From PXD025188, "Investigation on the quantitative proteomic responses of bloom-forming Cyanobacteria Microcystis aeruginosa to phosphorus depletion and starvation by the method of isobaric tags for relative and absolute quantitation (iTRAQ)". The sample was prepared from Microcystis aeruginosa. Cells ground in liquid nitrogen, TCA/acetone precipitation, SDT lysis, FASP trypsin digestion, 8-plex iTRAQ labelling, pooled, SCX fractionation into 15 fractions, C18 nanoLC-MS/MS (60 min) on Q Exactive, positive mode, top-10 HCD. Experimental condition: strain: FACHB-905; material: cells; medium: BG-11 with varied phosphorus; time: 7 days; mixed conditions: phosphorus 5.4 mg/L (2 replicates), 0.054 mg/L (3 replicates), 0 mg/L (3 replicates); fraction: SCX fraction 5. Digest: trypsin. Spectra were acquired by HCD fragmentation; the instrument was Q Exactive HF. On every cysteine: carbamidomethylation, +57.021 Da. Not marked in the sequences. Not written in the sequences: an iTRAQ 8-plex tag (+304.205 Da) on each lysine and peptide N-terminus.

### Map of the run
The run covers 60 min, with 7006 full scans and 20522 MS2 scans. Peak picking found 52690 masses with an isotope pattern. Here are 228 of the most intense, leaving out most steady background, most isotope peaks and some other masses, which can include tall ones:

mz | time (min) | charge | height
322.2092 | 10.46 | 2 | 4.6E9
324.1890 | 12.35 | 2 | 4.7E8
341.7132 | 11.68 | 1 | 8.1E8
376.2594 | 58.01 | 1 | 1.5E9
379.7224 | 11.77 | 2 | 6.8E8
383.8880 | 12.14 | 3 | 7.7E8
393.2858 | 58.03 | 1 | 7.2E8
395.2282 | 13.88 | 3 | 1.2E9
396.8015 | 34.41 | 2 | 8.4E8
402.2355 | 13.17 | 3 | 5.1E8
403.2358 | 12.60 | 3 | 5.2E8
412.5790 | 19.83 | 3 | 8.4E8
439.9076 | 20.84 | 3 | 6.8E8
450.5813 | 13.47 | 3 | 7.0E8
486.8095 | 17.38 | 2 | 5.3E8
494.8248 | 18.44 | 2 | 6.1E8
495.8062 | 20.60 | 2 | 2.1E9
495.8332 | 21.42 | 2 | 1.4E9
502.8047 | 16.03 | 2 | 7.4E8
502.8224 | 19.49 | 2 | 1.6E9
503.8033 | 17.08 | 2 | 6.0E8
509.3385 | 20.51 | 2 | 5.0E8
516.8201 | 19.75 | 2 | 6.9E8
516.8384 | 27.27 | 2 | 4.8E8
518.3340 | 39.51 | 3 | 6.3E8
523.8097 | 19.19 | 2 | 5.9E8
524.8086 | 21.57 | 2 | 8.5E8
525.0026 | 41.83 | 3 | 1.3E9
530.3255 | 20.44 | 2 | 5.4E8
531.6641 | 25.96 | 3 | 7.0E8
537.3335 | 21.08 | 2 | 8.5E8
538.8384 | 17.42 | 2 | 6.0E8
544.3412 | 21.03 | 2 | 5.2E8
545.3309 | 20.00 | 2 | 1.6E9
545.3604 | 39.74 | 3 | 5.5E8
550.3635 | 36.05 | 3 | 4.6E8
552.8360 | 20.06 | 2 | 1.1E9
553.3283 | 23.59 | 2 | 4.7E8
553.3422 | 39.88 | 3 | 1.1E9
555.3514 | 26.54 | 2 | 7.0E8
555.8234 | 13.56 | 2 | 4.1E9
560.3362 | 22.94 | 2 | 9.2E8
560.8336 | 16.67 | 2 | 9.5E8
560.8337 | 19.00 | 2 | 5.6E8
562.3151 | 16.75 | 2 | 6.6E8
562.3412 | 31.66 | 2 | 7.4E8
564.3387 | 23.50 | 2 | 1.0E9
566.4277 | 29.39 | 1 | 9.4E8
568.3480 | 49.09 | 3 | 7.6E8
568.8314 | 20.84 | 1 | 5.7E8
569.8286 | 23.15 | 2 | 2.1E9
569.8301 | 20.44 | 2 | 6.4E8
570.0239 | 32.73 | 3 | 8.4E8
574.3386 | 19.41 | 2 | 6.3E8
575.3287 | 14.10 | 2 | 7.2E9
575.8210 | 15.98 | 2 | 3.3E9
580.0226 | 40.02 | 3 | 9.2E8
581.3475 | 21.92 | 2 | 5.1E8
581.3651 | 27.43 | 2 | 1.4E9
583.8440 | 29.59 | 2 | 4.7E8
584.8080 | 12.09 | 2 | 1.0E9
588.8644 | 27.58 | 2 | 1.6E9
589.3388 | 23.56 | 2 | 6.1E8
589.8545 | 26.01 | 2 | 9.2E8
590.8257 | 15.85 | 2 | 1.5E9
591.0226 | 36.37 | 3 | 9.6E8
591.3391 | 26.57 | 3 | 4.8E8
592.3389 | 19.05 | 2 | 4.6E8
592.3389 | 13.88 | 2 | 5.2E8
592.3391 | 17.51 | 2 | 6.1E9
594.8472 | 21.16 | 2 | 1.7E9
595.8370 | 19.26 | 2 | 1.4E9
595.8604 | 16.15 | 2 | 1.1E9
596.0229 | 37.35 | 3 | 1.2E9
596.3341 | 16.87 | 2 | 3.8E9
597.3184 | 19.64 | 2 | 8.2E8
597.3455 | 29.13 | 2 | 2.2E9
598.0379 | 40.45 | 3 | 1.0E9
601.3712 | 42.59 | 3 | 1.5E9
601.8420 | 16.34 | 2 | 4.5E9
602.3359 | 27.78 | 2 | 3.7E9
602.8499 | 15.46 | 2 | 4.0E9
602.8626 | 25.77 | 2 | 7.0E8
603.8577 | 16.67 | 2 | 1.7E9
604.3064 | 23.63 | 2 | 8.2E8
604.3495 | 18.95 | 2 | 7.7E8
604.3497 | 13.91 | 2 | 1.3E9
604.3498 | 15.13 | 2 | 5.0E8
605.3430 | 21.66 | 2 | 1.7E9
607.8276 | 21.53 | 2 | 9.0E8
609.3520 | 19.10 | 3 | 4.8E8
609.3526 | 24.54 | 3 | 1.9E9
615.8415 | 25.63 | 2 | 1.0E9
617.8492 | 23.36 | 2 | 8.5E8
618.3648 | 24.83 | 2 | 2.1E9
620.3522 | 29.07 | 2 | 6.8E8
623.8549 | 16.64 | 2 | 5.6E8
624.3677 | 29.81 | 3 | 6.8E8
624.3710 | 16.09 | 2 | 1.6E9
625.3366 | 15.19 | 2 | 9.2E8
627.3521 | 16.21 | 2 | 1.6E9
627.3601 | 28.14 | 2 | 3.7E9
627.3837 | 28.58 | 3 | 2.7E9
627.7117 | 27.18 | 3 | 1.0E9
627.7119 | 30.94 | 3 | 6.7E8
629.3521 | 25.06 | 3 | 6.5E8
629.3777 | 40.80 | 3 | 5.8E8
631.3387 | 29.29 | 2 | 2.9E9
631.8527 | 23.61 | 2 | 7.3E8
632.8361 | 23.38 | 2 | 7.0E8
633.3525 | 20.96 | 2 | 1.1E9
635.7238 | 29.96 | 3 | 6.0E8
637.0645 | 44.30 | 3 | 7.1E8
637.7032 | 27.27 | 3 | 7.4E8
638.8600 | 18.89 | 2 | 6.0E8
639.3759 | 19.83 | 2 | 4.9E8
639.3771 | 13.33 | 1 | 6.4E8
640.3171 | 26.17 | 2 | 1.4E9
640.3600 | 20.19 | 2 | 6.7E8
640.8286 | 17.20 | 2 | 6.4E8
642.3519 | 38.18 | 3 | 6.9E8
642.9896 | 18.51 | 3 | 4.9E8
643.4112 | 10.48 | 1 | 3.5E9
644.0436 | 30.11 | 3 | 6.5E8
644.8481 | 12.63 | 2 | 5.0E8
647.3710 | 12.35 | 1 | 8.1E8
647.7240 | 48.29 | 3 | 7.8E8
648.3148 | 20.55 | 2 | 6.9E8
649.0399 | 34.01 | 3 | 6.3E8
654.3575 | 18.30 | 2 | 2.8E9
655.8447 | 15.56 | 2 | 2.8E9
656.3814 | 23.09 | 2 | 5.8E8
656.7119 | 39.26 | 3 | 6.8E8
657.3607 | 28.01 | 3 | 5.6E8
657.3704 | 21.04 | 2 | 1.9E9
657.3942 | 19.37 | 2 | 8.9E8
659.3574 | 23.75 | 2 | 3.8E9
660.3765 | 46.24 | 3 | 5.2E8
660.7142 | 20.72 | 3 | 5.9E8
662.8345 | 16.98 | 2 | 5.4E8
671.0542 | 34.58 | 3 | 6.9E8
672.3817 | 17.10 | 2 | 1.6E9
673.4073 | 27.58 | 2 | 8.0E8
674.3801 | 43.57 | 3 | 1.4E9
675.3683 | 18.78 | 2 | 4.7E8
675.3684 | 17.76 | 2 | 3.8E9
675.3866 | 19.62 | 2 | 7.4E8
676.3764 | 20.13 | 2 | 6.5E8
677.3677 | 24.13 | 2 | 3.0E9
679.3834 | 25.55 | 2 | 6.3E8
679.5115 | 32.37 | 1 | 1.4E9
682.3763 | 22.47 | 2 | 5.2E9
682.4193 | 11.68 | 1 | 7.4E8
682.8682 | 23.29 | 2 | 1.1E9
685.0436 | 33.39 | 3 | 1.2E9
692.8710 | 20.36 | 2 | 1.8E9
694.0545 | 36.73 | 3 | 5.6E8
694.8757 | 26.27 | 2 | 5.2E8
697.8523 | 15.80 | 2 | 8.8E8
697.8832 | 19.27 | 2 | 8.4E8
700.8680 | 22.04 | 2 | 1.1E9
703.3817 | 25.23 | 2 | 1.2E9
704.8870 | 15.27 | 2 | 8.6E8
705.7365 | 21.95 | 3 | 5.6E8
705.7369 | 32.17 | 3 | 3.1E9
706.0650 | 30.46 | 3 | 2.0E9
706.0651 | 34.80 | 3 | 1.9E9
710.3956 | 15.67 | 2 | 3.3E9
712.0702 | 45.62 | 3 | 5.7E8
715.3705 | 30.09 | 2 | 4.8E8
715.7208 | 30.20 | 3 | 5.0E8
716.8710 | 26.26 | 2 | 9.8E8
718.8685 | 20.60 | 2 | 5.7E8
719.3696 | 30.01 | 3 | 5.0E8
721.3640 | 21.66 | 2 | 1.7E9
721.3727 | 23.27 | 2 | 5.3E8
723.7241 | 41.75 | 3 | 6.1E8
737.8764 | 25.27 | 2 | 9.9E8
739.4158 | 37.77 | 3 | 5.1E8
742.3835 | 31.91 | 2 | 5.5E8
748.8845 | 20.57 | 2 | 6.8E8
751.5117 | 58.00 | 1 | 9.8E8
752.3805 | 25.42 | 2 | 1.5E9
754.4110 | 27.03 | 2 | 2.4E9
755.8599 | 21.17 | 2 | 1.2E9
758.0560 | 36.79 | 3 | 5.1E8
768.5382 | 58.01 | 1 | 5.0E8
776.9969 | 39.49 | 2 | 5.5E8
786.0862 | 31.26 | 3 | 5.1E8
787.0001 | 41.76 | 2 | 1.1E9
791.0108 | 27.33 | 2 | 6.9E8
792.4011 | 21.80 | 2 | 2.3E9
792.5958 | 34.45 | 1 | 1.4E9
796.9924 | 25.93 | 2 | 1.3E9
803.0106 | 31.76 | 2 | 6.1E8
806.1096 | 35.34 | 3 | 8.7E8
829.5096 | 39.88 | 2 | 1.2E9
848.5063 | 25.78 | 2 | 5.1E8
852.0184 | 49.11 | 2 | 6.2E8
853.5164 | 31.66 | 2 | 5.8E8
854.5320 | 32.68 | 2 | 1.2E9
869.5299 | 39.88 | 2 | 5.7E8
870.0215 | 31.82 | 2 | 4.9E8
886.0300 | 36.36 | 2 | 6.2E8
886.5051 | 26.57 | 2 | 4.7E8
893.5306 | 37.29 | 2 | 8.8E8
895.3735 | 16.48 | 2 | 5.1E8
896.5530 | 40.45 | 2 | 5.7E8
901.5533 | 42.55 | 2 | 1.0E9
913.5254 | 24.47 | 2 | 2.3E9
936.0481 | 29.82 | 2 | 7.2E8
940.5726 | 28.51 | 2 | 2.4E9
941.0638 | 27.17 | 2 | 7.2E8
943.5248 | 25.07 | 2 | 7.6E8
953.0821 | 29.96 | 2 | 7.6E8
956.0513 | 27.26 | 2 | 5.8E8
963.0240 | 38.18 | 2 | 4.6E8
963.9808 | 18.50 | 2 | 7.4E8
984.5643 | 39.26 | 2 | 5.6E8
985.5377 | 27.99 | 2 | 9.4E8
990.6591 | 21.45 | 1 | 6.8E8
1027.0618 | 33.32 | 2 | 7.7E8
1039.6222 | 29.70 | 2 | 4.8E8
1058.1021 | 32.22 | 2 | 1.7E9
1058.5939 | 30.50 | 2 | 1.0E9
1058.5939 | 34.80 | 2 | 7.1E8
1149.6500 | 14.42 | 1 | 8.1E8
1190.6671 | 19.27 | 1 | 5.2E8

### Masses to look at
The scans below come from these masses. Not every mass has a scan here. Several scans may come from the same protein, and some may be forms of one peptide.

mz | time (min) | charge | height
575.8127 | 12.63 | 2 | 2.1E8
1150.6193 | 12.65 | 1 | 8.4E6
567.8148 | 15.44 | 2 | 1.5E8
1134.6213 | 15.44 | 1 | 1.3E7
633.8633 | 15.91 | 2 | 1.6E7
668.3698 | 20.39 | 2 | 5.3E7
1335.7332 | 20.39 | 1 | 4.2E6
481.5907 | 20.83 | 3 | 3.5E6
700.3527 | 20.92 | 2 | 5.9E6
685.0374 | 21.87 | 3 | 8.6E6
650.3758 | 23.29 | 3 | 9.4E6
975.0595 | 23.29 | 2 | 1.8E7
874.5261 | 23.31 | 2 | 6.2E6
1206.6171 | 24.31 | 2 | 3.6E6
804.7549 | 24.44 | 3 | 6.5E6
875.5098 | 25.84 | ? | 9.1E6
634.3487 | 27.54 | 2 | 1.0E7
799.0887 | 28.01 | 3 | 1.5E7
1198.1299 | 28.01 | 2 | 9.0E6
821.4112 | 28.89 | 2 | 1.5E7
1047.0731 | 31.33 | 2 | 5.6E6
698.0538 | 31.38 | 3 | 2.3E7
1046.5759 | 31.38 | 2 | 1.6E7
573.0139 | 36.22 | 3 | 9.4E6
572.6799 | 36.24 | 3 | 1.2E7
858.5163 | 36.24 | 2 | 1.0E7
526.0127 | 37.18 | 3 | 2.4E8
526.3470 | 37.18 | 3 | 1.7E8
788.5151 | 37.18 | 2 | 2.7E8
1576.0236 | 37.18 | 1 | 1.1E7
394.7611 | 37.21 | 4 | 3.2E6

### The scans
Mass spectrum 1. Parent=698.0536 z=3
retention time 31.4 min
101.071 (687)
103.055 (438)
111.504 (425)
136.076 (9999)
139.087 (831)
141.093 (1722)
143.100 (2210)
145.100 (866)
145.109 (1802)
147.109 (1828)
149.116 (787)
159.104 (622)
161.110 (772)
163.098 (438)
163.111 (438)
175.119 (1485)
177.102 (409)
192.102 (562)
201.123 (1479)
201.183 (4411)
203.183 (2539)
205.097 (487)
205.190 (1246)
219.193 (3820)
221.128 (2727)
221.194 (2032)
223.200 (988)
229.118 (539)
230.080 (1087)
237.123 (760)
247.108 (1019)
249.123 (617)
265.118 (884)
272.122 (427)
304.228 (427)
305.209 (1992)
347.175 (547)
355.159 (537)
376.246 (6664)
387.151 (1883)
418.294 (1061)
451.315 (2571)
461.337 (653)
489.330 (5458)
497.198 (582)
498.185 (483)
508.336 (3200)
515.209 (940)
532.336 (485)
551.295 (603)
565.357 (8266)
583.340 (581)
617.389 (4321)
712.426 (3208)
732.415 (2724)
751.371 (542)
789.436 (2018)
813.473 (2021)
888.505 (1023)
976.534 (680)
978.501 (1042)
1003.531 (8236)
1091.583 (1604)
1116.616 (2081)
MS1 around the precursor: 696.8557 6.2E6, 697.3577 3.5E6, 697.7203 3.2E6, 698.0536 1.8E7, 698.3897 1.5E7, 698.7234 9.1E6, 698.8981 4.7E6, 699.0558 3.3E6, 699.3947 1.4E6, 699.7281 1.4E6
Peptide call: AIQN[Deamidated]GVDIYTFGGK
Confidence: firm, 99%
From: Ferredoxin (MAE_45310, B0JTQ0)
Annotation:
| m/z | ion |
|---|---|
| 101.07 | imm Q |
| 136.08 | imm Y |
| 177.10 | internal FG-CO |
| 201.12 | internal DI-CO |
| 205.10 | internal FG |
| 221.13 | internal TF-CO |
| 229.12 | internal DI |
| 237.12 | internal YT-CO |
| 247.11 | internal YT-H2O |
| 249.12 | internal TF |
| 265.12 | internal YT |
| 272.12 | internal N[Deamidated]GV |
| 305.21 | tag ion |
| 376.25 | b1 |
| 387.15 | internal N[Deamidated]GVD |
| 451.32 | y1 |
| 461.34 | a2 |
| 489.33 | b2 |
| 508.34 | y2 |
| 565.36 | y3 |
| 617.39 | b3 |
| 712.43 | y4 |
| 732.42 | b4 |
| 789.44 | b5 |
| 813.47 | y5 |
| 888.51 | b6 |
| 976.53 | y6 |
| 1003.53 | b7 |
| 1116.62 | b8 |

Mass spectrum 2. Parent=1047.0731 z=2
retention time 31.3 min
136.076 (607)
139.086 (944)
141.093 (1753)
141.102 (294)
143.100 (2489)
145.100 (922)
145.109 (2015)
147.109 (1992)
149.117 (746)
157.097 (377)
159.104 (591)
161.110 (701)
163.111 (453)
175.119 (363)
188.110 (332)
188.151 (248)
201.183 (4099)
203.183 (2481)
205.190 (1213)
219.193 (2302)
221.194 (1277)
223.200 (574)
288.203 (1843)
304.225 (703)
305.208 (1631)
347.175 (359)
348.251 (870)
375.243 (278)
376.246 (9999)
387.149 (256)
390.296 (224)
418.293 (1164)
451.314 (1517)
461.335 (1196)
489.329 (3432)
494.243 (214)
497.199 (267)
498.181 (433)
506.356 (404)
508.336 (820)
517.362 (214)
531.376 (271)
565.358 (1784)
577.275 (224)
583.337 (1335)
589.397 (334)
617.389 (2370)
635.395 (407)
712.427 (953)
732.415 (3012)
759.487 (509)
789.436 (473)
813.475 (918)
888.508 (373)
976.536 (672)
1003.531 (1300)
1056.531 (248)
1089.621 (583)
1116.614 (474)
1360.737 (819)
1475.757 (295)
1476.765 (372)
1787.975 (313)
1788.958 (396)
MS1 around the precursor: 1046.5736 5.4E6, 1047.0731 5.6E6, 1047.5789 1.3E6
Peptide call: AIQN[Deamidated]GVDIYTFGGK via the M+1 peak
Confidence: good, 90%
From: Ferredoxin (MAE_45310, B0JTQ0)
Annotation:
| m/z | ion |
|---|---|
| 136.08 | imm Y |
| 157.10 | internal GV |
| 305.21 | tag ion |
| 348.25 | a1 |
| 376.25 | b1 |
| 387.15 | internal N[Deamidated]GVD |
| 451.31 | y1 |
| 461.34 | a2 |
| 489.33 | b2 |
| 508.34 | y2 |
| 565.36 | y3 |
| 589.40 | a3 |
| 617.39 | b3 |
| 712.43 | y4 |
| 732.42 | b4 |
| 789.44 | b5 |
| 813.48 | y5 |
| 888.51 | b6 |
| 976.54 | y6 |
| 1003.53 | b7 |
| 1089.62 | y7 |
| 1116.61 | b8 |
| 1360.74 | y10 |
| 1475.76 | y11 |
| 1476.77 | y11 iso1 |

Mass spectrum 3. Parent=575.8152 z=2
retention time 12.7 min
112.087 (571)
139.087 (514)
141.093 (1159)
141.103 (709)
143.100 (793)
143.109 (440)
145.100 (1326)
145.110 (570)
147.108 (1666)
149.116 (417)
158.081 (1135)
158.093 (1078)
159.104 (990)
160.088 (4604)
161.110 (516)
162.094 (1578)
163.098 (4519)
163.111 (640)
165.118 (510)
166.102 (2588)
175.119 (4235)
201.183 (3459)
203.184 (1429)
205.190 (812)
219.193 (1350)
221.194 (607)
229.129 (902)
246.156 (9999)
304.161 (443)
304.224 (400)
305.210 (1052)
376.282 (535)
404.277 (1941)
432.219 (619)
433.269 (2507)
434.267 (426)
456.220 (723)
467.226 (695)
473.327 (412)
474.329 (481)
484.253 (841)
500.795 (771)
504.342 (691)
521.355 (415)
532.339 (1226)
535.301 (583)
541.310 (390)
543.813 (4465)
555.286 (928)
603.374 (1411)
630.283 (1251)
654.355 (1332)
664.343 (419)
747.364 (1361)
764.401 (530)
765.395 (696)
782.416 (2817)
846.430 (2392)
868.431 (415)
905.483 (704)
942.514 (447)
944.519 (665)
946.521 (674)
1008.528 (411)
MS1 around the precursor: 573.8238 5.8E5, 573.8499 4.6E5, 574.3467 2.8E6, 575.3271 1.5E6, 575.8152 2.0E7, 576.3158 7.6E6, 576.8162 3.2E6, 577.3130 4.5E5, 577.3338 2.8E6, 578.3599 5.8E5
Peptide call: QVAPM[Oxidation]ER
Confidence: good, 90%
From: Small ribosomal subunit protein bS6 (rpsF, B0JSQ9)
Annotation:
| m/z | ion |
|---|---|
| 112.09 | imm R-NH3 |
| 158.09 | y1-NH3 |
| 175.12 | y1 |
| 304.16 | y2 |
| 305.21 | tag ion |
| 433.27 | b1 |
| 484.25 | y4-CH4SO |
| 504.34 | a2 |
| 532.34 | b2 |
| 543.81 | prec-CH4SO^2 |
| 555.29 | y5-CH4SO |
| 603.37 | b3 |
| 654.36 | y6-CH4SO |

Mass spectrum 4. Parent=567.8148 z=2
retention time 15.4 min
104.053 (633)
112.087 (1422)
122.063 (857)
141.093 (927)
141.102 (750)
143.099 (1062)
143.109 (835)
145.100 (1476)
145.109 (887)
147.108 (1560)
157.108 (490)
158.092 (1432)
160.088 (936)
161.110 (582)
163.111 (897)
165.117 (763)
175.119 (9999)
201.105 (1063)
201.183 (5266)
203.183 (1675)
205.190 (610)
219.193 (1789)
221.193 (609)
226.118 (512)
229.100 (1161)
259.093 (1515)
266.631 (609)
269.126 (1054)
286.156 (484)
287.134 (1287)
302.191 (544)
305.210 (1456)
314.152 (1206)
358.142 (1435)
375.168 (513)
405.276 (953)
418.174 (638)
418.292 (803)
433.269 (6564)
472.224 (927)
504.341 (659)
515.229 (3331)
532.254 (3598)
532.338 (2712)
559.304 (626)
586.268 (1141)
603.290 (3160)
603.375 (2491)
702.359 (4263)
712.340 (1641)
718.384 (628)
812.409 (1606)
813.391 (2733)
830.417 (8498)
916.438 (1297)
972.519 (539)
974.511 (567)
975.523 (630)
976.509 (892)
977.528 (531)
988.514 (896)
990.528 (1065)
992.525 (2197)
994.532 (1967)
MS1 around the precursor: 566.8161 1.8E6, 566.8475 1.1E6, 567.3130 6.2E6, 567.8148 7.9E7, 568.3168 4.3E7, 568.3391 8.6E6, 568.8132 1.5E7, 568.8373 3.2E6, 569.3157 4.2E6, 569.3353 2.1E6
Compared with scan 3, this peptide measures about 16.00 Da lighter. Shared peaks include that scan's b1, b2, b3 and y1.
Peptide call: QVAPMER
Confidence: good, 95%
From: Small ribosomal subunit protein bS6 (rpsF, B0JSQ9)
Annotation:
| m/z | ion |
|---|---|
| 104.05 | imm M |
| 112.09 | imm R-NH3 |
| 157.11 | y1-H2O |
| 158.09 | y1-NH3 |
| 175.12 | y1 |
| 201.11 | internal PM-CO |
| 229.10 | internal PM |
| 266.63 | y4^2 |
| 287.13 | y2-NH3 |
| 305.21 | tag ion |
| 358.14 | internal PME |
| 405.28 | a1 |
| 418.17 | y3-NH3 |
| 433.27 | b1 |
| 504.34 | a2 |
| 515.23 | y4-NH3 |
| 532.25 | y4 |
| 532.34 | b2 |
| 559.30 | prec-NH3^2 |
| 586.27 | y5-NH3 |
| 603.29 | y5 |
| 603.38 | b3 |
| 702.36 | y6 |

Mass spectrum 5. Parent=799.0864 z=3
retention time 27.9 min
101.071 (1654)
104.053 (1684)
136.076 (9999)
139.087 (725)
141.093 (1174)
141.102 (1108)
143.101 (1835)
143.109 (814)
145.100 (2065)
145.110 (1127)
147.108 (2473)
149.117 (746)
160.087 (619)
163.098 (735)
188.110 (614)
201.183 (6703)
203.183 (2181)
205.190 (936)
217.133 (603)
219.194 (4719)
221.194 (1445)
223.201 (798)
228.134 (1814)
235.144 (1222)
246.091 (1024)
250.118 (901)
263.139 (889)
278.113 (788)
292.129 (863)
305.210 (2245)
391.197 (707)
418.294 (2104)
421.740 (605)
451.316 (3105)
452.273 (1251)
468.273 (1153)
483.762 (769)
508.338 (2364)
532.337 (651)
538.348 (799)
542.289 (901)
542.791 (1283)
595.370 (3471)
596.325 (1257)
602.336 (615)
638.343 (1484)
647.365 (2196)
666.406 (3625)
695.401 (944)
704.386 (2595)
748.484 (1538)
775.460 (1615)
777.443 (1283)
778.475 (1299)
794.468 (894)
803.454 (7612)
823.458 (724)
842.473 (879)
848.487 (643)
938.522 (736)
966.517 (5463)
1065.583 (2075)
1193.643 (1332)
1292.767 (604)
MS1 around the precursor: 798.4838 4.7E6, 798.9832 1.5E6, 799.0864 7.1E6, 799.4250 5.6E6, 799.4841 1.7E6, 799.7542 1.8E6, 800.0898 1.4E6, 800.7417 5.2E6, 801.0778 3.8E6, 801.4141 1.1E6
Peptide call: LNDGVYVQMNYQASGK
Confidence: firm, 99%
From: Small ribosomal subunit protein bS6 (rpsF, B0JSQ9)
Annotation:
| m/z | ion |
|---|---|
| 101.07 | imm Q |
| 104.05 | imm M |
| 136.08 | imm Y |
| 228.13 | internal VQ |
| 235.14 | internal VY-CO |
| 246.09 | internal MN |
| 250.12 | internal NY-CO |
| 263.14 | internal VY |
| 278.11 | internal NY |
| 292.13 | internal YQ |
| 305.21 | tag ion |
| 391.20 | internal YVQ |
| 418.29 | b1 |
| 451.32 | y1 |
| 508.34 | y2 |
| 532.34 | b2 |
| 595.37 | y3 |
| 647.37 | b3 |
| 666.41 | y4 |
| 704.39 | b4 |
| 775.46 | a5 |
| 777.44 | y5-NH3 |
| 794.47 | y5 |
| 803.45 | b5 |
| 938.52 | a6 |
| 966.52 | b6 |
| 1065.58 | b7 |
| 1193.64 | b8 |

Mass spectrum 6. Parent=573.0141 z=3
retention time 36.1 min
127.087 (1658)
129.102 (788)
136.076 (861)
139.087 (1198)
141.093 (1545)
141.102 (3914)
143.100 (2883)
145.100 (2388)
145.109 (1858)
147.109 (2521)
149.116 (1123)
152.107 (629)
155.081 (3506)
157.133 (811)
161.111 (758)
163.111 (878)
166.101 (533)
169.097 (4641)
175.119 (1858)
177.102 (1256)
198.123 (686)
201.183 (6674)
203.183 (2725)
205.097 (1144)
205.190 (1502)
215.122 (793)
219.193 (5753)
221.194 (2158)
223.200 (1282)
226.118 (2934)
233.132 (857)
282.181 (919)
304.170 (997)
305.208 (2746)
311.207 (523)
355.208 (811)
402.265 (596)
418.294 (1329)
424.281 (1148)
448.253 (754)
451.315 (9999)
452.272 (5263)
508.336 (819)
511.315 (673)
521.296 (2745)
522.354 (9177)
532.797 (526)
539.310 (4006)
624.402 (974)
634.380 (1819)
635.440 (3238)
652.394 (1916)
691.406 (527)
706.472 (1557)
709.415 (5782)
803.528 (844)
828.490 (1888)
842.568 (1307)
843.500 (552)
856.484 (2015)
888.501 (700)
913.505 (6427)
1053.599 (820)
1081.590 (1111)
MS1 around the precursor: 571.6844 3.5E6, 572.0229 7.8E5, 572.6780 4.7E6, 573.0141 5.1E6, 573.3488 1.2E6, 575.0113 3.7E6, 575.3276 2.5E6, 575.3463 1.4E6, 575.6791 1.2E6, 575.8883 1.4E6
Peptide call: FSIGFGPALAK via the M+1 peak
Confidence: firm, 99%
From: Zinc metalloprotease (MAE_02860, B0JMU4)
Annotation:
| m/z | ion |
|---|---|
| 127.09 | internal GP-CO |
| 141.10 | internal PA-CO |
| 155.08 | internal GP |
| 169.10 | internal PA |
| 177.10 | internal GF-CO |
| 205.10 | internal GF |
| 226.12 | internal GPA |
| 282.18 | internal PAL |
| 402.27 | y5^2 |
| 424.28 | a1 |
| 451.32 | y1 |
| 452.27 | b1 |
| 511.32 | a2 |
| 521.30 | b2-H2O |
| 522.35 | y2 |
| 539.31 | b2 |
| 624.40 | a3 |
| 634.38 | b3-H2O |
| 635.44 | y3 |
| 652.39 | b3 |
| 691.41 | b4-H2O |
| 706.47 | y4 |
| 709.42 | b4 |
| 803.53 | y5 |
| 828.49 | a5 |
| 856.48 | b5 |
| 913.51 | b6 |
| 1053.60 | a8 |
| 1081.59 | b8 |

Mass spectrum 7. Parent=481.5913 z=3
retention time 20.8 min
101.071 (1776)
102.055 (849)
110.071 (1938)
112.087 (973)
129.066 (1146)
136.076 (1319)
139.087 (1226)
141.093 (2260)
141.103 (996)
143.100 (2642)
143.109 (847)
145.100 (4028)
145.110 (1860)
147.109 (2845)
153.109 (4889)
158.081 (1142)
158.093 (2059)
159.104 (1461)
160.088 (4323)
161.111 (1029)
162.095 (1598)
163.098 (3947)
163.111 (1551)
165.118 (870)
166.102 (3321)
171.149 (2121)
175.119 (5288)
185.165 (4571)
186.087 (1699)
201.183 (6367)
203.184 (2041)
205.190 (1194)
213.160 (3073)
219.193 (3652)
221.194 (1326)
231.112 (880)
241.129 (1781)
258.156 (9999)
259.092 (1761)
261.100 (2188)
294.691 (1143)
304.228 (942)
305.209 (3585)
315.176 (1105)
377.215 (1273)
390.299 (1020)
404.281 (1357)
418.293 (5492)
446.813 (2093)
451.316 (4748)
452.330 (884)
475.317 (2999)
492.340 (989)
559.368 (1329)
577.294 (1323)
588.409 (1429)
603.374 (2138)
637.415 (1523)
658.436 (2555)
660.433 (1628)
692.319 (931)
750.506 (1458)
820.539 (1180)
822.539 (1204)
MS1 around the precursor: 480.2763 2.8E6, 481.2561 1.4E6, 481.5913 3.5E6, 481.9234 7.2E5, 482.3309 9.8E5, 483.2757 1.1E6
Peptide call: IGQFDAETTR via the M+1 peak
Confidence: firm, 99%
From: N-acetylmuramoyl-L-alanine amidase (MAE_55580, B0JGW4)
Annotation:
| m/z | ion |
|---|---|
| 101.07 | imm Q |
| 102.06 | imm E |
| 112.09 | imm R-NH3 |
| 158.09 | y1-NH3 |
| 175.12 | y1 |
| 258.16 | y2-H2O |
| 305.21 | tag ion |
| 377.22 | y3 |
| 390.30 | a1 |
| 418.29 | b1 |
| 475.32 | b2 |
| 577.29 | y5 |
| 603.37 | b3 |
| 692.32 | y6 |

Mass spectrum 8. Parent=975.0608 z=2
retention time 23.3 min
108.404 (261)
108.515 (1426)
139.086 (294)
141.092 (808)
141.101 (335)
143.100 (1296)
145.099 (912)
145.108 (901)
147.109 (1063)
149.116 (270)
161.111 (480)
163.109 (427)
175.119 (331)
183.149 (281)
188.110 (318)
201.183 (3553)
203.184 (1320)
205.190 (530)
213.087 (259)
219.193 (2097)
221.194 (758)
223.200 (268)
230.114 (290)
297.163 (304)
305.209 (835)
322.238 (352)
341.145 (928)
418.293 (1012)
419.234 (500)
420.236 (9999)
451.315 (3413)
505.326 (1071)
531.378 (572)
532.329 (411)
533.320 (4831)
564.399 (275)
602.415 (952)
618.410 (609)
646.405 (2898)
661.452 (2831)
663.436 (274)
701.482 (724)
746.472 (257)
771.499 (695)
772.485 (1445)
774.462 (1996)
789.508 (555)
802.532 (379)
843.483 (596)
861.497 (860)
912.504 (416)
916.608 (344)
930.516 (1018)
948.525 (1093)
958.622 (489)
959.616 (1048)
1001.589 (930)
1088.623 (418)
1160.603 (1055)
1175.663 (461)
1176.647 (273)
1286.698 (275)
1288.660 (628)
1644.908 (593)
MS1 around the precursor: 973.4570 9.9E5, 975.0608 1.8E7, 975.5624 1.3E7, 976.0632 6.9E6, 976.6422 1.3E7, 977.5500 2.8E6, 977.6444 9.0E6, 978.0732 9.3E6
Peptide call: DIIQSSPDQPLK
Confidence: firm, 99%
From: Zinc metalloprotease (MAE_02860, B0JMU4)
Annotation:
| m/z | ion |
|---|---|
| 213.09 | internal PD |
| 305.21 | tag ion |
| 341.15 | internal PDQ |
| 420.24 | b1 |
| 451.32 | y1 |
| 505.33 | a2 |
| 533.32 | b2 |
| 564.40 | y2 |
| 618.41 | a3 |
| 646.41 | b3 |
| 661.45 | y3 |
| 746.47 | a4 |
| 771.50 | y4-H2O |
| 772.49 | y4-NH3 |
| 774.46 | b4 |
| 789.51 | y4 |
| 843.48 | b5-H2O |
| 861.50 | b5 |
| 930.52 | b6-H2O |
| 948.53 | b6 |
| 1001.59 | y6 |
| 1088.62 | y7 |
| 1160.60 | b8 |
| 1288.66 | b9 |

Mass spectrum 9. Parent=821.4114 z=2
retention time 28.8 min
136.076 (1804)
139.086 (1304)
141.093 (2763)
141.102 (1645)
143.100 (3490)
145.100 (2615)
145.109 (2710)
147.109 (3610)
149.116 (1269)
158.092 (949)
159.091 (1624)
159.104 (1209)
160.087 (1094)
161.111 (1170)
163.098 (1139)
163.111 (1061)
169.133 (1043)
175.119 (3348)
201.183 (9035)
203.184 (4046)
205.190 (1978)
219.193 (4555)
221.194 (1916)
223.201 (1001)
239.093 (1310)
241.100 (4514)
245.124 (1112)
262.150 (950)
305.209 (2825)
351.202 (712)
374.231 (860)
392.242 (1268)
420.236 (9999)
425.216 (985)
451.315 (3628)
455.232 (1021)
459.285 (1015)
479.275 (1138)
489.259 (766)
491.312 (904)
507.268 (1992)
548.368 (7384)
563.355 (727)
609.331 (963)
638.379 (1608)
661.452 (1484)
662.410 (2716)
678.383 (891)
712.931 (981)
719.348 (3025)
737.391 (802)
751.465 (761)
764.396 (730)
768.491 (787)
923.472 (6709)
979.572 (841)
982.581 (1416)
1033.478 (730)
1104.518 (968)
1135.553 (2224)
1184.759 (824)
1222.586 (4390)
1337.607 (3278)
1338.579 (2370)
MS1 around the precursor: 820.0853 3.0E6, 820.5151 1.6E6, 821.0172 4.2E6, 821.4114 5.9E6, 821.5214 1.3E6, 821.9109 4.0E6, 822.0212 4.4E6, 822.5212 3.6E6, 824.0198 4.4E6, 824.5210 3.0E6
Peptide call: DSPDWQALYSR
Confidence: firm, 99%
From: N-acetylmuramoyl-L-alanine amidase (MAE_55580, B0JGW4)
Annotation:
| m/z | ion |
|---|---|
| 136.08 | imm Y |
| 158.09 | y1-NH3 |
| 159.09 | imm W |
| 175.12 | y1 |
| 245.12 | y2-NH3 |
| 262.15 | y2 |
| 305.21 | tag ion |
| 392.24 | a1 |
| 420.24 | b1 |
| 425.22 | y3 |
| 479.28 | a2 |
| 489.26 | b2-H2O |
| 507.27 | b2 |
| 609.33 | y5 |
| 719.35 | b4 |
| 737.39 | y6 |
| 923.47 | y7 |
| 1033.48 | b6 |
| 1104.52 | b7 |
| 1135.55 | y9 |
| 1222.59 | y10 |

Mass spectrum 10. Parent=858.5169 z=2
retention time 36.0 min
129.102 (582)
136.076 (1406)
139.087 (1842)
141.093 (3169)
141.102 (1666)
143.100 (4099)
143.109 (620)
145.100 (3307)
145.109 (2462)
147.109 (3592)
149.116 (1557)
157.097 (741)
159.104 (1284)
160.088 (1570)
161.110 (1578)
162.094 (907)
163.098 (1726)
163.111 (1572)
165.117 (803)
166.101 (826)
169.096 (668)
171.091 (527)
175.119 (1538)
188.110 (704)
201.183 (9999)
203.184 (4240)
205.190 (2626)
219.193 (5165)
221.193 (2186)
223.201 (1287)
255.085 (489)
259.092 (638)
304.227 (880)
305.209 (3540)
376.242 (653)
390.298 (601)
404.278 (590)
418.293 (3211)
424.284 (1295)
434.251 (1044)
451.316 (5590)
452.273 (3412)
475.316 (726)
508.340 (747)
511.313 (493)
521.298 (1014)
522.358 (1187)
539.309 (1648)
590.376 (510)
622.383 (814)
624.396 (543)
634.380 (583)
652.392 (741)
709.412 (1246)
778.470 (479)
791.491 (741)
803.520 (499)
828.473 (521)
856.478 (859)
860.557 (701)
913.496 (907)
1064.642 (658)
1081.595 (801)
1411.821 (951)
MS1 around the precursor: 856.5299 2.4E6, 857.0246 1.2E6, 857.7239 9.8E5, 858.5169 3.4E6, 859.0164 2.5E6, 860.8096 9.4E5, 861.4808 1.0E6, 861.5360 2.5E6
Peptide call: FSIGFGPALAK
Confidence: firm, 99%
From: Zinc metalloprotease (MAE_02860, B0JMU4)
Annotation:
| m/z | ion |
|---|---|
| 305.21 | tag ion |
| 424.28 | a1 |
| 451.32 | y1 |
| 452.27 | b1 |
| 511.31 | a2 |
| 521.30 | b2-H2O |
| 522.36 | y2 |
| 539.31 | b2 |
| 624.40 | a3 |
| 634.38 | b3-H2O |
| 652.39 | b3 |
| 709.41 | b4 |
| 803.52 | y5 |
| 856.48 | b5 |
| 860.56 | y6 |
| 913.50 | b6 |
| 1064.64 | y8 |
| 1081.60 | b8 |

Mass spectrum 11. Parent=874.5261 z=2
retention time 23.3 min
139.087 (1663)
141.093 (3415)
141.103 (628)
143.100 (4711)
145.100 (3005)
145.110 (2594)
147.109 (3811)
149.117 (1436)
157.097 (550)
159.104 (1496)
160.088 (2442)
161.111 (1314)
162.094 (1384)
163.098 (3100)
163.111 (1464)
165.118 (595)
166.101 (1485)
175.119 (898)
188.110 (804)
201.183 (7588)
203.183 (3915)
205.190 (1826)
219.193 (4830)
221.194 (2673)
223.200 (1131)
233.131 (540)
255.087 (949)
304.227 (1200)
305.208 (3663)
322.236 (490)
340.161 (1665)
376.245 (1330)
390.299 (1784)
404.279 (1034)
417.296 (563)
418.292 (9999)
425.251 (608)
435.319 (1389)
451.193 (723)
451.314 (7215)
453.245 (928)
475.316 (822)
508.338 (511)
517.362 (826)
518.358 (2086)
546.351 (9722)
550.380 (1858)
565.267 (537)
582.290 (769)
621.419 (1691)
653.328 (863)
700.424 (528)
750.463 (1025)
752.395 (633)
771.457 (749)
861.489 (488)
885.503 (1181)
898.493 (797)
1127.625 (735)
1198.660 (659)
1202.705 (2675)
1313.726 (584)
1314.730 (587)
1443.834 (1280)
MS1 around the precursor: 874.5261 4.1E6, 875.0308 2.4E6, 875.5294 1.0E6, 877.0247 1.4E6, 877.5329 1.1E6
Peptide call: LQPGANIEAVK
Confidence: firm, 99%
From: ABC-transporter DevC family protein (MAE_21230, B0JFU0)
Annotation:
| m/z | ion |
|---|---|
| 305.21 | tag ion |
| 340.16 | internal PGAN |
| 390.30 | a1 |
| 418.29 | b1 |
| 451.31 | y1 |
| 453.25 | internal PGANI |
| 518.36 | a2 |
| 546.35 | b2 |
| 550.38 | y2 |
| 621.42 | y3 |
| 700.42 | b4 |
| 750.46 | y4 |
| 771.46 | b5 |
| 885.50 | b6 |
| 1127.63 | b8 |
| 1198.66 | b9 |
| 1202.71 | y9 |
| 1313.73 | y10-NH3 |
| 1314.73 | y10-NH3 iso1 |

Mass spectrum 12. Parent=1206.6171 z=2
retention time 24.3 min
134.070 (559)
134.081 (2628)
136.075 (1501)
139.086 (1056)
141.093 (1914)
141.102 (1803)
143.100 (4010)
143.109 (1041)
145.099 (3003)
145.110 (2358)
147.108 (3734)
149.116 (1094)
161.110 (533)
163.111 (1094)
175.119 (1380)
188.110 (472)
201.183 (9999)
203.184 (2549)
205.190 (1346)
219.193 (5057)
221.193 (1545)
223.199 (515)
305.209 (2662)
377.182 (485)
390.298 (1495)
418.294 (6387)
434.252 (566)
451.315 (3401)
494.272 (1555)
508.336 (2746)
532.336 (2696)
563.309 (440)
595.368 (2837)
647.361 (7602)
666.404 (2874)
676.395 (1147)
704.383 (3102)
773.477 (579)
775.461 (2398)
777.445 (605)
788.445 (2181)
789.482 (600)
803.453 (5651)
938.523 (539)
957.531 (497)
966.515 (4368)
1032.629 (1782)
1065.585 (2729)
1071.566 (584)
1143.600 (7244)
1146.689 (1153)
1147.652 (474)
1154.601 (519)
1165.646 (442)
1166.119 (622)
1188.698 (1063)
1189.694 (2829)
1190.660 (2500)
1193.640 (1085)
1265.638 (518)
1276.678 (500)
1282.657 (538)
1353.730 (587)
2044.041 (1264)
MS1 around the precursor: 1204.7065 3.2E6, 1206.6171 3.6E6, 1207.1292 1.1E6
Peptide call: LNDGVYVQM[Oxidation]NYQASGK via the M+1 peak
Confidence: good, 85%
Not ruled out: LNDGVYVQM[Oxidation]N[Deamidated]YQASGK - speculative, 10%
The 1 Da shift has two readings: isotope or deamidation.
From: Small ribosomal subunit protein bS6 (rpsF, B0JSQ9)
Annotation (best match):
| m/z | ion |
|---|---|
| 136.08 | imm Y |
| 305.21 | tag ion |
| 390.30 | a1 |
| 418.29 | b1 |
| 451.32 | y1 |
| 508.34 | y2 |
| 532.34 | b2 |
| 595.37 | y3 |
| 647.36 | b3 |
| 666.40 | y4 |
| 704.38 | b4 |
| 775.46 | a5 |
| 803.45 | b5 |
| 938.52 | a6 |
| 957.53 | y6 |
| 966.52 | b6 |
| 1065.59 | b7 |
| 1071.57 | y7 |
| 1154.60 | y8-CH4SO |
| 1165.65 | a8 |
| 1193.64 | b8 |
| 1276.68 | b9-CH4SO |
| 1282.66 | y9-CH4SO |

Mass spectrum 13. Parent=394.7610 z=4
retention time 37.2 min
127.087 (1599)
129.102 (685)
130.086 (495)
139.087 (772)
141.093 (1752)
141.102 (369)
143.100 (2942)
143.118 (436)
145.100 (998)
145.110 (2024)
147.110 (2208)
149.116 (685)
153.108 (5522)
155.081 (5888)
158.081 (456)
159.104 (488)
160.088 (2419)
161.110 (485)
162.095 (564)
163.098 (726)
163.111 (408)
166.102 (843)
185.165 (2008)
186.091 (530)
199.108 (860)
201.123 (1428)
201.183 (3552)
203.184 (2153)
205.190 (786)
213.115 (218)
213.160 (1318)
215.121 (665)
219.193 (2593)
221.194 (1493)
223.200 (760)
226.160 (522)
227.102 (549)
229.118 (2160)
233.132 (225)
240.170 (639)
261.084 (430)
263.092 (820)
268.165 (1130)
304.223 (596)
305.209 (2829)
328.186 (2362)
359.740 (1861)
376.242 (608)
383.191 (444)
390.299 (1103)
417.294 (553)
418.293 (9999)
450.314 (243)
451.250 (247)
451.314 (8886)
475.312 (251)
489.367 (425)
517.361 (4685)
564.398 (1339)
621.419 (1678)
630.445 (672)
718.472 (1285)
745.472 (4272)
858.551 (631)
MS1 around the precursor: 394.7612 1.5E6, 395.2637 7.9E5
Peptide call: IVIDLPGIK
Confidence: firm, 99%
From: N-acetylmuramoyl-L-alanine amidase (MAE_55580, B0JGW4)
Annotation:
| m/z | ion |
|---|---|
| 226.16 | y1^2 |
| 268.17 | internal LPG |
| 305.21 | tag ion |
| 328.19 | internal VID |
| 359.74 | y4^2 |
| 383.19 | internal DLPG |
| 390.30 | a1 |
| 418.29 | b1 |
| 451.31 | y1 |
| 489.37 | a2 |
| 517.36 | b2 |
| 564.40 | y2 |
| 621.42 | y3 |
| 630.45 | b3 |
| 718.47 | y4 |
| 745.47 | b4 |
| 858.55 | b5 |

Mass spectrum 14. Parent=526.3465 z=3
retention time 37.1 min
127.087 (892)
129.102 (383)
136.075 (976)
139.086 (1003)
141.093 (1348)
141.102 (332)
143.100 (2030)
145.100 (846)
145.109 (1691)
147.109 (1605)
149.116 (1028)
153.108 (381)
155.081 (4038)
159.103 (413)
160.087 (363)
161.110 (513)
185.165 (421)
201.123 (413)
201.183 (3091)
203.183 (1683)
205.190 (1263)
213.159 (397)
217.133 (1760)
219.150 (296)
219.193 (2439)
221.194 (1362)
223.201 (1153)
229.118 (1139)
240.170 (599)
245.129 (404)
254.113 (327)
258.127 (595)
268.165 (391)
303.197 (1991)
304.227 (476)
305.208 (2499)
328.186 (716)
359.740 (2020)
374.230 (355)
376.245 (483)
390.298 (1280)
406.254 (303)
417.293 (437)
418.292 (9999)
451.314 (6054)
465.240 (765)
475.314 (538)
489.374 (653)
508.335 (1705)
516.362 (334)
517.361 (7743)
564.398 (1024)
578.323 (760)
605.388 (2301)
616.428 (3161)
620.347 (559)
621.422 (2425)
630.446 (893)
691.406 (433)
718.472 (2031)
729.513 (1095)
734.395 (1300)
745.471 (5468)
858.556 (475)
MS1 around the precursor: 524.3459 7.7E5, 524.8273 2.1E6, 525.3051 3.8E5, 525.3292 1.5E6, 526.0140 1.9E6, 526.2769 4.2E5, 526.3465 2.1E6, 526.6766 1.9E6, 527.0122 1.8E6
Peptide call: IVIDLPGIK via the M+1 peak
Confidence: firm, 99%
From: N-acetylmuramoyl-L-alanine amidase (MAE_55580, B0JGW4)
Annotation:
| m/z | ion |
|---|---|
| 127.09 | internal PG-CO |
| 155.08 | internal PG |
| 185.17 | internal VI-CO |
| 201.12 | internal ID-CO |
| 213.16 | internal VI |
| 229.12 | internal ID |
| 268.17 | internal LPG |
| 305.21 | tag ion |
| 328.19 | internal VID |
| 359.74 | y4^2 |
| 390.30 | a1 |
| 418.29 | b1 |
| 451.31 | y1 |
| 489.37 | a2 |
| 517.36 | b2 |
| 564.40 | y2 |
| 621.42 | y3 |
| 630.45 | b3 |
| 718.47 | y4 |
| 745.47 | b4 |
| 858.56 | b5 |

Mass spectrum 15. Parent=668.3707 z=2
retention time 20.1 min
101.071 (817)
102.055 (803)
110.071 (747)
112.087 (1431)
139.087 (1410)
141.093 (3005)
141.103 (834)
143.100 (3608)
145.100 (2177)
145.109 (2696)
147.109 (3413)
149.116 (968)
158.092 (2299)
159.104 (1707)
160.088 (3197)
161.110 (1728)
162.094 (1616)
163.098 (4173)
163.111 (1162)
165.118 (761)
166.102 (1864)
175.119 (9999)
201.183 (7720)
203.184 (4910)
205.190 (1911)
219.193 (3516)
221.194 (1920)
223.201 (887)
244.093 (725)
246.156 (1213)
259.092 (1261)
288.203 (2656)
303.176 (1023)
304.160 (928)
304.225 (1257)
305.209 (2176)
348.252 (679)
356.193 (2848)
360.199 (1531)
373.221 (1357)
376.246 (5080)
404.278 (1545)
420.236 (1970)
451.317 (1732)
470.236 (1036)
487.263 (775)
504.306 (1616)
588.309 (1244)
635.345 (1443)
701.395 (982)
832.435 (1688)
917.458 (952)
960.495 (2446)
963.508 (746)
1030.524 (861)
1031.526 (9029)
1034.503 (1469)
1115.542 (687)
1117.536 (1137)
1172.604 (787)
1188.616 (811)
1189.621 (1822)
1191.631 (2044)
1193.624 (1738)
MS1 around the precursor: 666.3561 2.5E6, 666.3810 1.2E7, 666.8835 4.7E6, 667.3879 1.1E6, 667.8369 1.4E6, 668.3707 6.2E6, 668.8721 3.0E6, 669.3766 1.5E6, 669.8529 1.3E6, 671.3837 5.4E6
Peptide call: AQMITNPTR
Confidence: firm, 99%
From: N-acetylmuramoyl-L-alanine amidase (MAE_55580, B0JGW4)
Annotation:
| m/z | ion |
|---|---|
| 101.07 | imm Q |
| 112.09 | imm R-NH3 |
| 158.09 | y1-NH3 |
| 175.12 | y1 |
| 348.25 | a1 |
| 356.19 | y3-NH3 |
| 373.22 | y3 |
| 376.25 | b1 |
| 470.24 | y4-NH3 |
| 487.26 | y4 |
| 504.31 | b2 |
| 588.31 | y5 |
| 635.35 | b3 |
| 701.40 | y6 |
| 832.44 | y7 |
| 960.50 | y8 |

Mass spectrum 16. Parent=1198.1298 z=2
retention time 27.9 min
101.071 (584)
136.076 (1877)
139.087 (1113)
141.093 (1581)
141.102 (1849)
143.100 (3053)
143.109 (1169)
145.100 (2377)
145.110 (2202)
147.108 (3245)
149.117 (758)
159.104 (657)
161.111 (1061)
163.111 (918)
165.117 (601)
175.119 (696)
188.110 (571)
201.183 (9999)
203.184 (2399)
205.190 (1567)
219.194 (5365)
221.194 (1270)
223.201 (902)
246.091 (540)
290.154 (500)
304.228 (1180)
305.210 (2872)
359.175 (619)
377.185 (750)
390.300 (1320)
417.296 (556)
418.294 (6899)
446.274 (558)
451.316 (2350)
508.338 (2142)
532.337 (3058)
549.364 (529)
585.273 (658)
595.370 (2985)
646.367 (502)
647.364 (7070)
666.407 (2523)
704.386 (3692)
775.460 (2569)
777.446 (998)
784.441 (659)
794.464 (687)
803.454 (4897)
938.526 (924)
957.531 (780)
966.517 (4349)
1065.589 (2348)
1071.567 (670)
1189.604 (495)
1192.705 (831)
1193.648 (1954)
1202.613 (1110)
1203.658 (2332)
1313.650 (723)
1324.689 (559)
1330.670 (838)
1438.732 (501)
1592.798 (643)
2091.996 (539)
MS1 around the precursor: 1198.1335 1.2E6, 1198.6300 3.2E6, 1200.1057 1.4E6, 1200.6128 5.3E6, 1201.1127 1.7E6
Same neutral mass as scan 5, in a different charge state and at about the same time. Shared peaks include scan 5's b6, b7, b8, y1, y2, y3, y4 and y5.
Peptide call: LNDGVYVQMNYQASGK
Confidence: firm, 99%
From: Small ribosomal subunit protein bS6 (rpsF, B0JSQ9)
Annotation:
| m/z | ion |
|---|---|
| 101.07 | imm Q |
| 136.08 | imm Y |
| 246.09 | internal MN |
| 305.21 | tag ion |
| 359.18 | internal VQM |
| 390.30 | a1 |
| 418.29 | b1 |
| 451.32 | y1 |
| 508.34 | y2 |
| 532.34 | b2 |
| 595.37 | y3 |
| 647.36 | b3 |
| 666.41 | y4 |
| 704.39 | b4 |
| 775.46 | a5 |
| 777.45 | y5-NH3 |
| 794.46 | y5 |
| 803.45 | b5 |
| 938.53 | a6 |
| 957.53 | y6 |
| 966.52 | b6 |
| 1065.59 | b7 |
| 1071.57 | y7 |
| 1189.60 | prec-NH3^2 |
| 1193.65 | b8 |
| 1202.61 | y8 |
| 1313.65 | y9-NH3 |
| 1324.69 | b9 |
| 1330.67 | y9 |
| 1438.73 | b10 |
| 1592.80 | y11 |

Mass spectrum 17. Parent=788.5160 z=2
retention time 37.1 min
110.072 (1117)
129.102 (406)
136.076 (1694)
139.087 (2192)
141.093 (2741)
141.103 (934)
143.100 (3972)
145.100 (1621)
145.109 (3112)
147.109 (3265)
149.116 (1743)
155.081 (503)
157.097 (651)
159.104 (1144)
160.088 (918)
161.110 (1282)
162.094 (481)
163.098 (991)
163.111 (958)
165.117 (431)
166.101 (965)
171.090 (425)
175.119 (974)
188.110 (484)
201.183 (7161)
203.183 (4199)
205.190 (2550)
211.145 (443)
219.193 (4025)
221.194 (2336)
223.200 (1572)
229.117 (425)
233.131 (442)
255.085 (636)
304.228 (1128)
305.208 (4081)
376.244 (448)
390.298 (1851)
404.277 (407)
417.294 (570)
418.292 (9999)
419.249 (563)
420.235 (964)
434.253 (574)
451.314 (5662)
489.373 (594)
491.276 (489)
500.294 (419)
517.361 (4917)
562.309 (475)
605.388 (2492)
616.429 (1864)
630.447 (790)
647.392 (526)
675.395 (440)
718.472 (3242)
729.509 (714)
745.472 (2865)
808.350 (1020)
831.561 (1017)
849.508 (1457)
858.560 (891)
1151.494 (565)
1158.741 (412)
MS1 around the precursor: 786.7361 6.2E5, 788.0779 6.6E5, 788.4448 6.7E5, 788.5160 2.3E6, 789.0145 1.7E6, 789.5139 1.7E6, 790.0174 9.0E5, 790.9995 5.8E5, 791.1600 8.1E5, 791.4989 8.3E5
Same neutral mass as scan 13, in a different charge state and at about the same time. Shared peaks include scan 13's b1, b2, b3, b4, b5, y1 and y4.
Peptide call: IVIDLPGIK
Confidence: firm, 99%
From: N-acetylmuramoyl-L-alanine amidase (MAE_55580, B0JGW4)
Annotation:
| m/z | ion |
|---|---|
| 305.21 | tag ion |
| 390.30 | a1 |
| 418.29 | b1 |
| 451.31 | y1 |
| 489.37 | a2 |
| 517.36 | b2 |
| 630.45 | b3 |
| 718.47 | y4 |
| 745.47 | b4 |
| 831.56 | y5 |
| 858.56 | b5 |
| 1158.74 | y8 |

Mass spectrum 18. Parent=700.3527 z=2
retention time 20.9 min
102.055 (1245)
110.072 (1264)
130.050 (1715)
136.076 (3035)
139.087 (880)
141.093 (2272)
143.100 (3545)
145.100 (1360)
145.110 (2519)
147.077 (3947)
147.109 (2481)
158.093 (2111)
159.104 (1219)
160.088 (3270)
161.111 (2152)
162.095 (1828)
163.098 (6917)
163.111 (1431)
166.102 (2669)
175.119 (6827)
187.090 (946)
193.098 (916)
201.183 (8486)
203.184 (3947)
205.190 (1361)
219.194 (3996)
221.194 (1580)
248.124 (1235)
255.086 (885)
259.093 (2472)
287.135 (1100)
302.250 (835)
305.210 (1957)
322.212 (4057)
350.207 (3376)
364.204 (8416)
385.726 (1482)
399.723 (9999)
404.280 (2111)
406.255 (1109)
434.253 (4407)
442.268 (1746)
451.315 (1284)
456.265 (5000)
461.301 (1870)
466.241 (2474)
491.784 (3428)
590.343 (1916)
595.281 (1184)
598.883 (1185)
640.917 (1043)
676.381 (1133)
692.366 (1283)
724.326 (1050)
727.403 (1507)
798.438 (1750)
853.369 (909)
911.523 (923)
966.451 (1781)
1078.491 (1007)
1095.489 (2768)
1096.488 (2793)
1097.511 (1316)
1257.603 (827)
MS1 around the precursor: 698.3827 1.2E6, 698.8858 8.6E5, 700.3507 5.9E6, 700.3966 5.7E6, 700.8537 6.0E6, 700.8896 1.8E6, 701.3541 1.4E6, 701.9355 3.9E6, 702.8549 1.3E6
Peptide call: ELEEEAGYR
Confidence: firm, 99%
From: ADP-ribose pyrophosphatase (MAE_53370, B0JYC1)
Annotation:
| m/z | ion |
|---|---|
| 102.06 | imm E |
| 136.08 | imm Y |
| 158.09 | y1-NH3 |
| 175.12 | y1 |
| 305.21 | tag ion |
| 434.25 | b1 |
| 466.24 | y4 |
| 595.28 | y5 |
| 676.38 | b3 |
| 724.33 | y6 |
| 853.37 | y7 |
| 966.45 | y8 |

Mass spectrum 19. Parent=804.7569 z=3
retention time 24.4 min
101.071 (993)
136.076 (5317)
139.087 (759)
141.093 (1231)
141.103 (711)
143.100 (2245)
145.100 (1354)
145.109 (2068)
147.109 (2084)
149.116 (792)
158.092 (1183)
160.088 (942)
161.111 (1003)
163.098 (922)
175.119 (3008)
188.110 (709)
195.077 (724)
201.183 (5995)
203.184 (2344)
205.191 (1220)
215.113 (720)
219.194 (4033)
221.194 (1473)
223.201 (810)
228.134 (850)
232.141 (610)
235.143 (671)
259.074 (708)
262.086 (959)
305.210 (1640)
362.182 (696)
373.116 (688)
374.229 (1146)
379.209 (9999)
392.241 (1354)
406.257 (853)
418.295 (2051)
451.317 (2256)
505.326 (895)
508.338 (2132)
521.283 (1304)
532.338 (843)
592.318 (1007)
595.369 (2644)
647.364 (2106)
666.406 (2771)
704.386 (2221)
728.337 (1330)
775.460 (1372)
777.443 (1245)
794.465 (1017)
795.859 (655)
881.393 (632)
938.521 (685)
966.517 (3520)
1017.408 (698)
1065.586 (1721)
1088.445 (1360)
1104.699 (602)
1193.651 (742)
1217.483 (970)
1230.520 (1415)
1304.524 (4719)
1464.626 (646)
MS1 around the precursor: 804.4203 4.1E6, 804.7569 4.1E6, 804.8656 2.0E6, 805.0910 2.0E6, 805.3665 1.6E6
Peptide call: LNDGVYVQM[Oxidation]NYQASGK via the M+1 peak
Confidence: good, 95%
From: Small ribosomal subunit protein bS6 (rpsF, B0JSQ9)
Annotation:
| m/z | ion |
|---|---|
| 101.07 | imm Q |
| 136.08 | imm Y |
| 305.21 | tag ion |
| 418.30 | b1 |
| 451.32 | y1 |
| 508.34 | y2 |
| 532.34 | b2 |
| 595.37 | y3 |
| 647.36 | b3 |
| 666.41 | y4 |
| 704.39 | b4 |
| 777.44 | y5-NH3 |
| 794.47 | y5 |
| 938.52 | a6 |
| 966.52 | b6 |
| 1065.59 | b7 |
| 1193.65 | b8 |

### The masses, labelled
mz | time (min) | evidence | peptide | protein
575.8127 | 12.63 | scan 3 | QVAPM[Oxidation]ER | rpsF
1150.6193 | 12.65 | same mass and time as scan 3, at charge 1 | QVAPM[Oxidation]ER | rpsF
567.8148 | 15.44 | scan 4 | QVAPMER | rpsF
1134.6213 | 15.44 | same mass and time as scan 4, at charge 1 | QVAPMER | rpsF
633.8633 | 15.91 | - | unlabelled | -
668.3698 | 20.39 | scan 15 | AQMITNPTR | N-acetylmuramoyl-L-alanine amidase (B0JGW4)
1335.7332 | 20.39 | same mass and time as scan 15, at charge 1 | AQMITNPTR | N-acetylmuramoyl-L-alanine amidase (B0JGW4)
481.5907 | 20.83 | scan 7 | IGQFDAETTR via the M+1 peak | N-acetylmuramoyl-L-alanine amidase (B0JGW4)
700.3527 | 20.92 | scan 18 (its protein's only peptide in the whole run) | ELEEEAGYR | ADP-ribose pyrophosphatase (B0JYC1) (rests on one peptide)
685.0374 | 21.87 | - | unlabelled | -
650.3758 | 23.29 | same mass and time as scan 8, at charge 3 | DIIQSSPDQPLK | Zinc metalloprotease (B0JMU4)
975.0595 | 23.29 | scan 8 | DIIQSSPDQPLK | Zinc metalloprotease (B0JMU4)
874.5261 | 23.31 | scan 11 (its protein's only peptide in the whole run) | LQPGANIEAVK | ABC-transporter DevC family protein (B0JFU0) (rests on one peptide)
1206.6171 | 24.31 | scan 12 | LNDGVYVQM[Oxidation]NYQASGK via the M+1 peak | rpsF
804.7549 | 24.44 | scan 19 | LNDGVYVQM[Oxidation]NYQASGK via the M+1 peak | rpsF
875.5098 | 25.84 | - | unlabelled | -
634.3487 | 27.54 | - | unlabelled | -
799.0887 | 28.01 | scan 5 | LNDGVYVQMNYQASGK | rpsF
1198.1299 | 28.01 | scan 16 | LNDGVYVQMNYQASGK | rpsF
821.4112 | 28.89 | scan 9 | DSPDWQALYSR | N-acetylmuramoyl-L-alanine amidase (B0JGW4)
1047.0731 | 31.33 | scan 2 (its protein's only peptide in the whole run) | AIQN[Deamidated]GVDIYTFGGK via the M+1 peak | Ferredoxin (B0JTQ0) (rests on one peptide)
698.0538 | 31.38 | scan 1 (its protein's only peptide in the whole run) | AIQN[Deamidated]GVDIYTFGGK | Ferredoxin (B0JTQ0) (rests on one peptide)
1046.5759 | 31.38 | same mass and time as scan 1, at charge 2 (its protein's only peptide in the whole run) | AIQN[Deamidated]GVDIYTFGGK | Ferredoxin (B0JTQ0) (rests on one peptide)
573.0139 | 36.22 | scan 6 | FSIGFGPALAK via the M+1 peak | Zinc metalloprotease (B0JMU4)
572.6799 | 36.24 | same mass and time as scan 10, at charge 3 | FSIGFGPALAK | Zinc metalloprotease (B0JMU4)
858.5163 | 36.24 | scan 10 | FSIGFGPALAK | Zinc metalloprotease (B0JMU4)
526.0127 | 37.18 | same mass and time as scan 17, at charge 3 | IVIDLPGIK | N-acetylmuramoyl-L-alanine amidase (B0JGW4)
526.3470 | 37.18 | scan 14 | IVIDLPGIK via the M+1 peak | N-acetylmuramoyl-L-alanine amidase (B0JGW4)
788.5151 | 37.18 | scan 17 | IVIDLPGIK | N-acetylmuramoyl-L-alanine amidase (B0JGW4)
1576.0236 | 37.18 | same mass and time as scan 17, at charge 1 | IVIDLPGIK | N-acetylmuramoyl-L-alanine amidase (B0JGW4)
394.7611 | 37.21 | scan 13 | IVIDLPGIK | N-acetylmuramoyl-L-alanine amidase (B0JGW4)

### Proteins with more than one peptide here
- Scans 3, 4, 5, 12, 16 and 19: 2 peptides of Small ribosomal subunit protein bS6 (rpsF, B0JSQ9). These scans cover residues 56-78 of its 129 residues.
- Scans 6, 8 and 10: 2 peptides of Zinc metalloprotease (MAE_02860, B0JMU4). These scans cover residues 35-45 and 172-183 of its 363 residues.
- Scans 7, 9, 13, 14, 15 and 17: 4 peptides of N-acetylmuramoyl-L-alanine amidase (MAE_55580, B0JGW4). These scans cover residues 49-66, 85-94 and 246-256 of its 632 residues.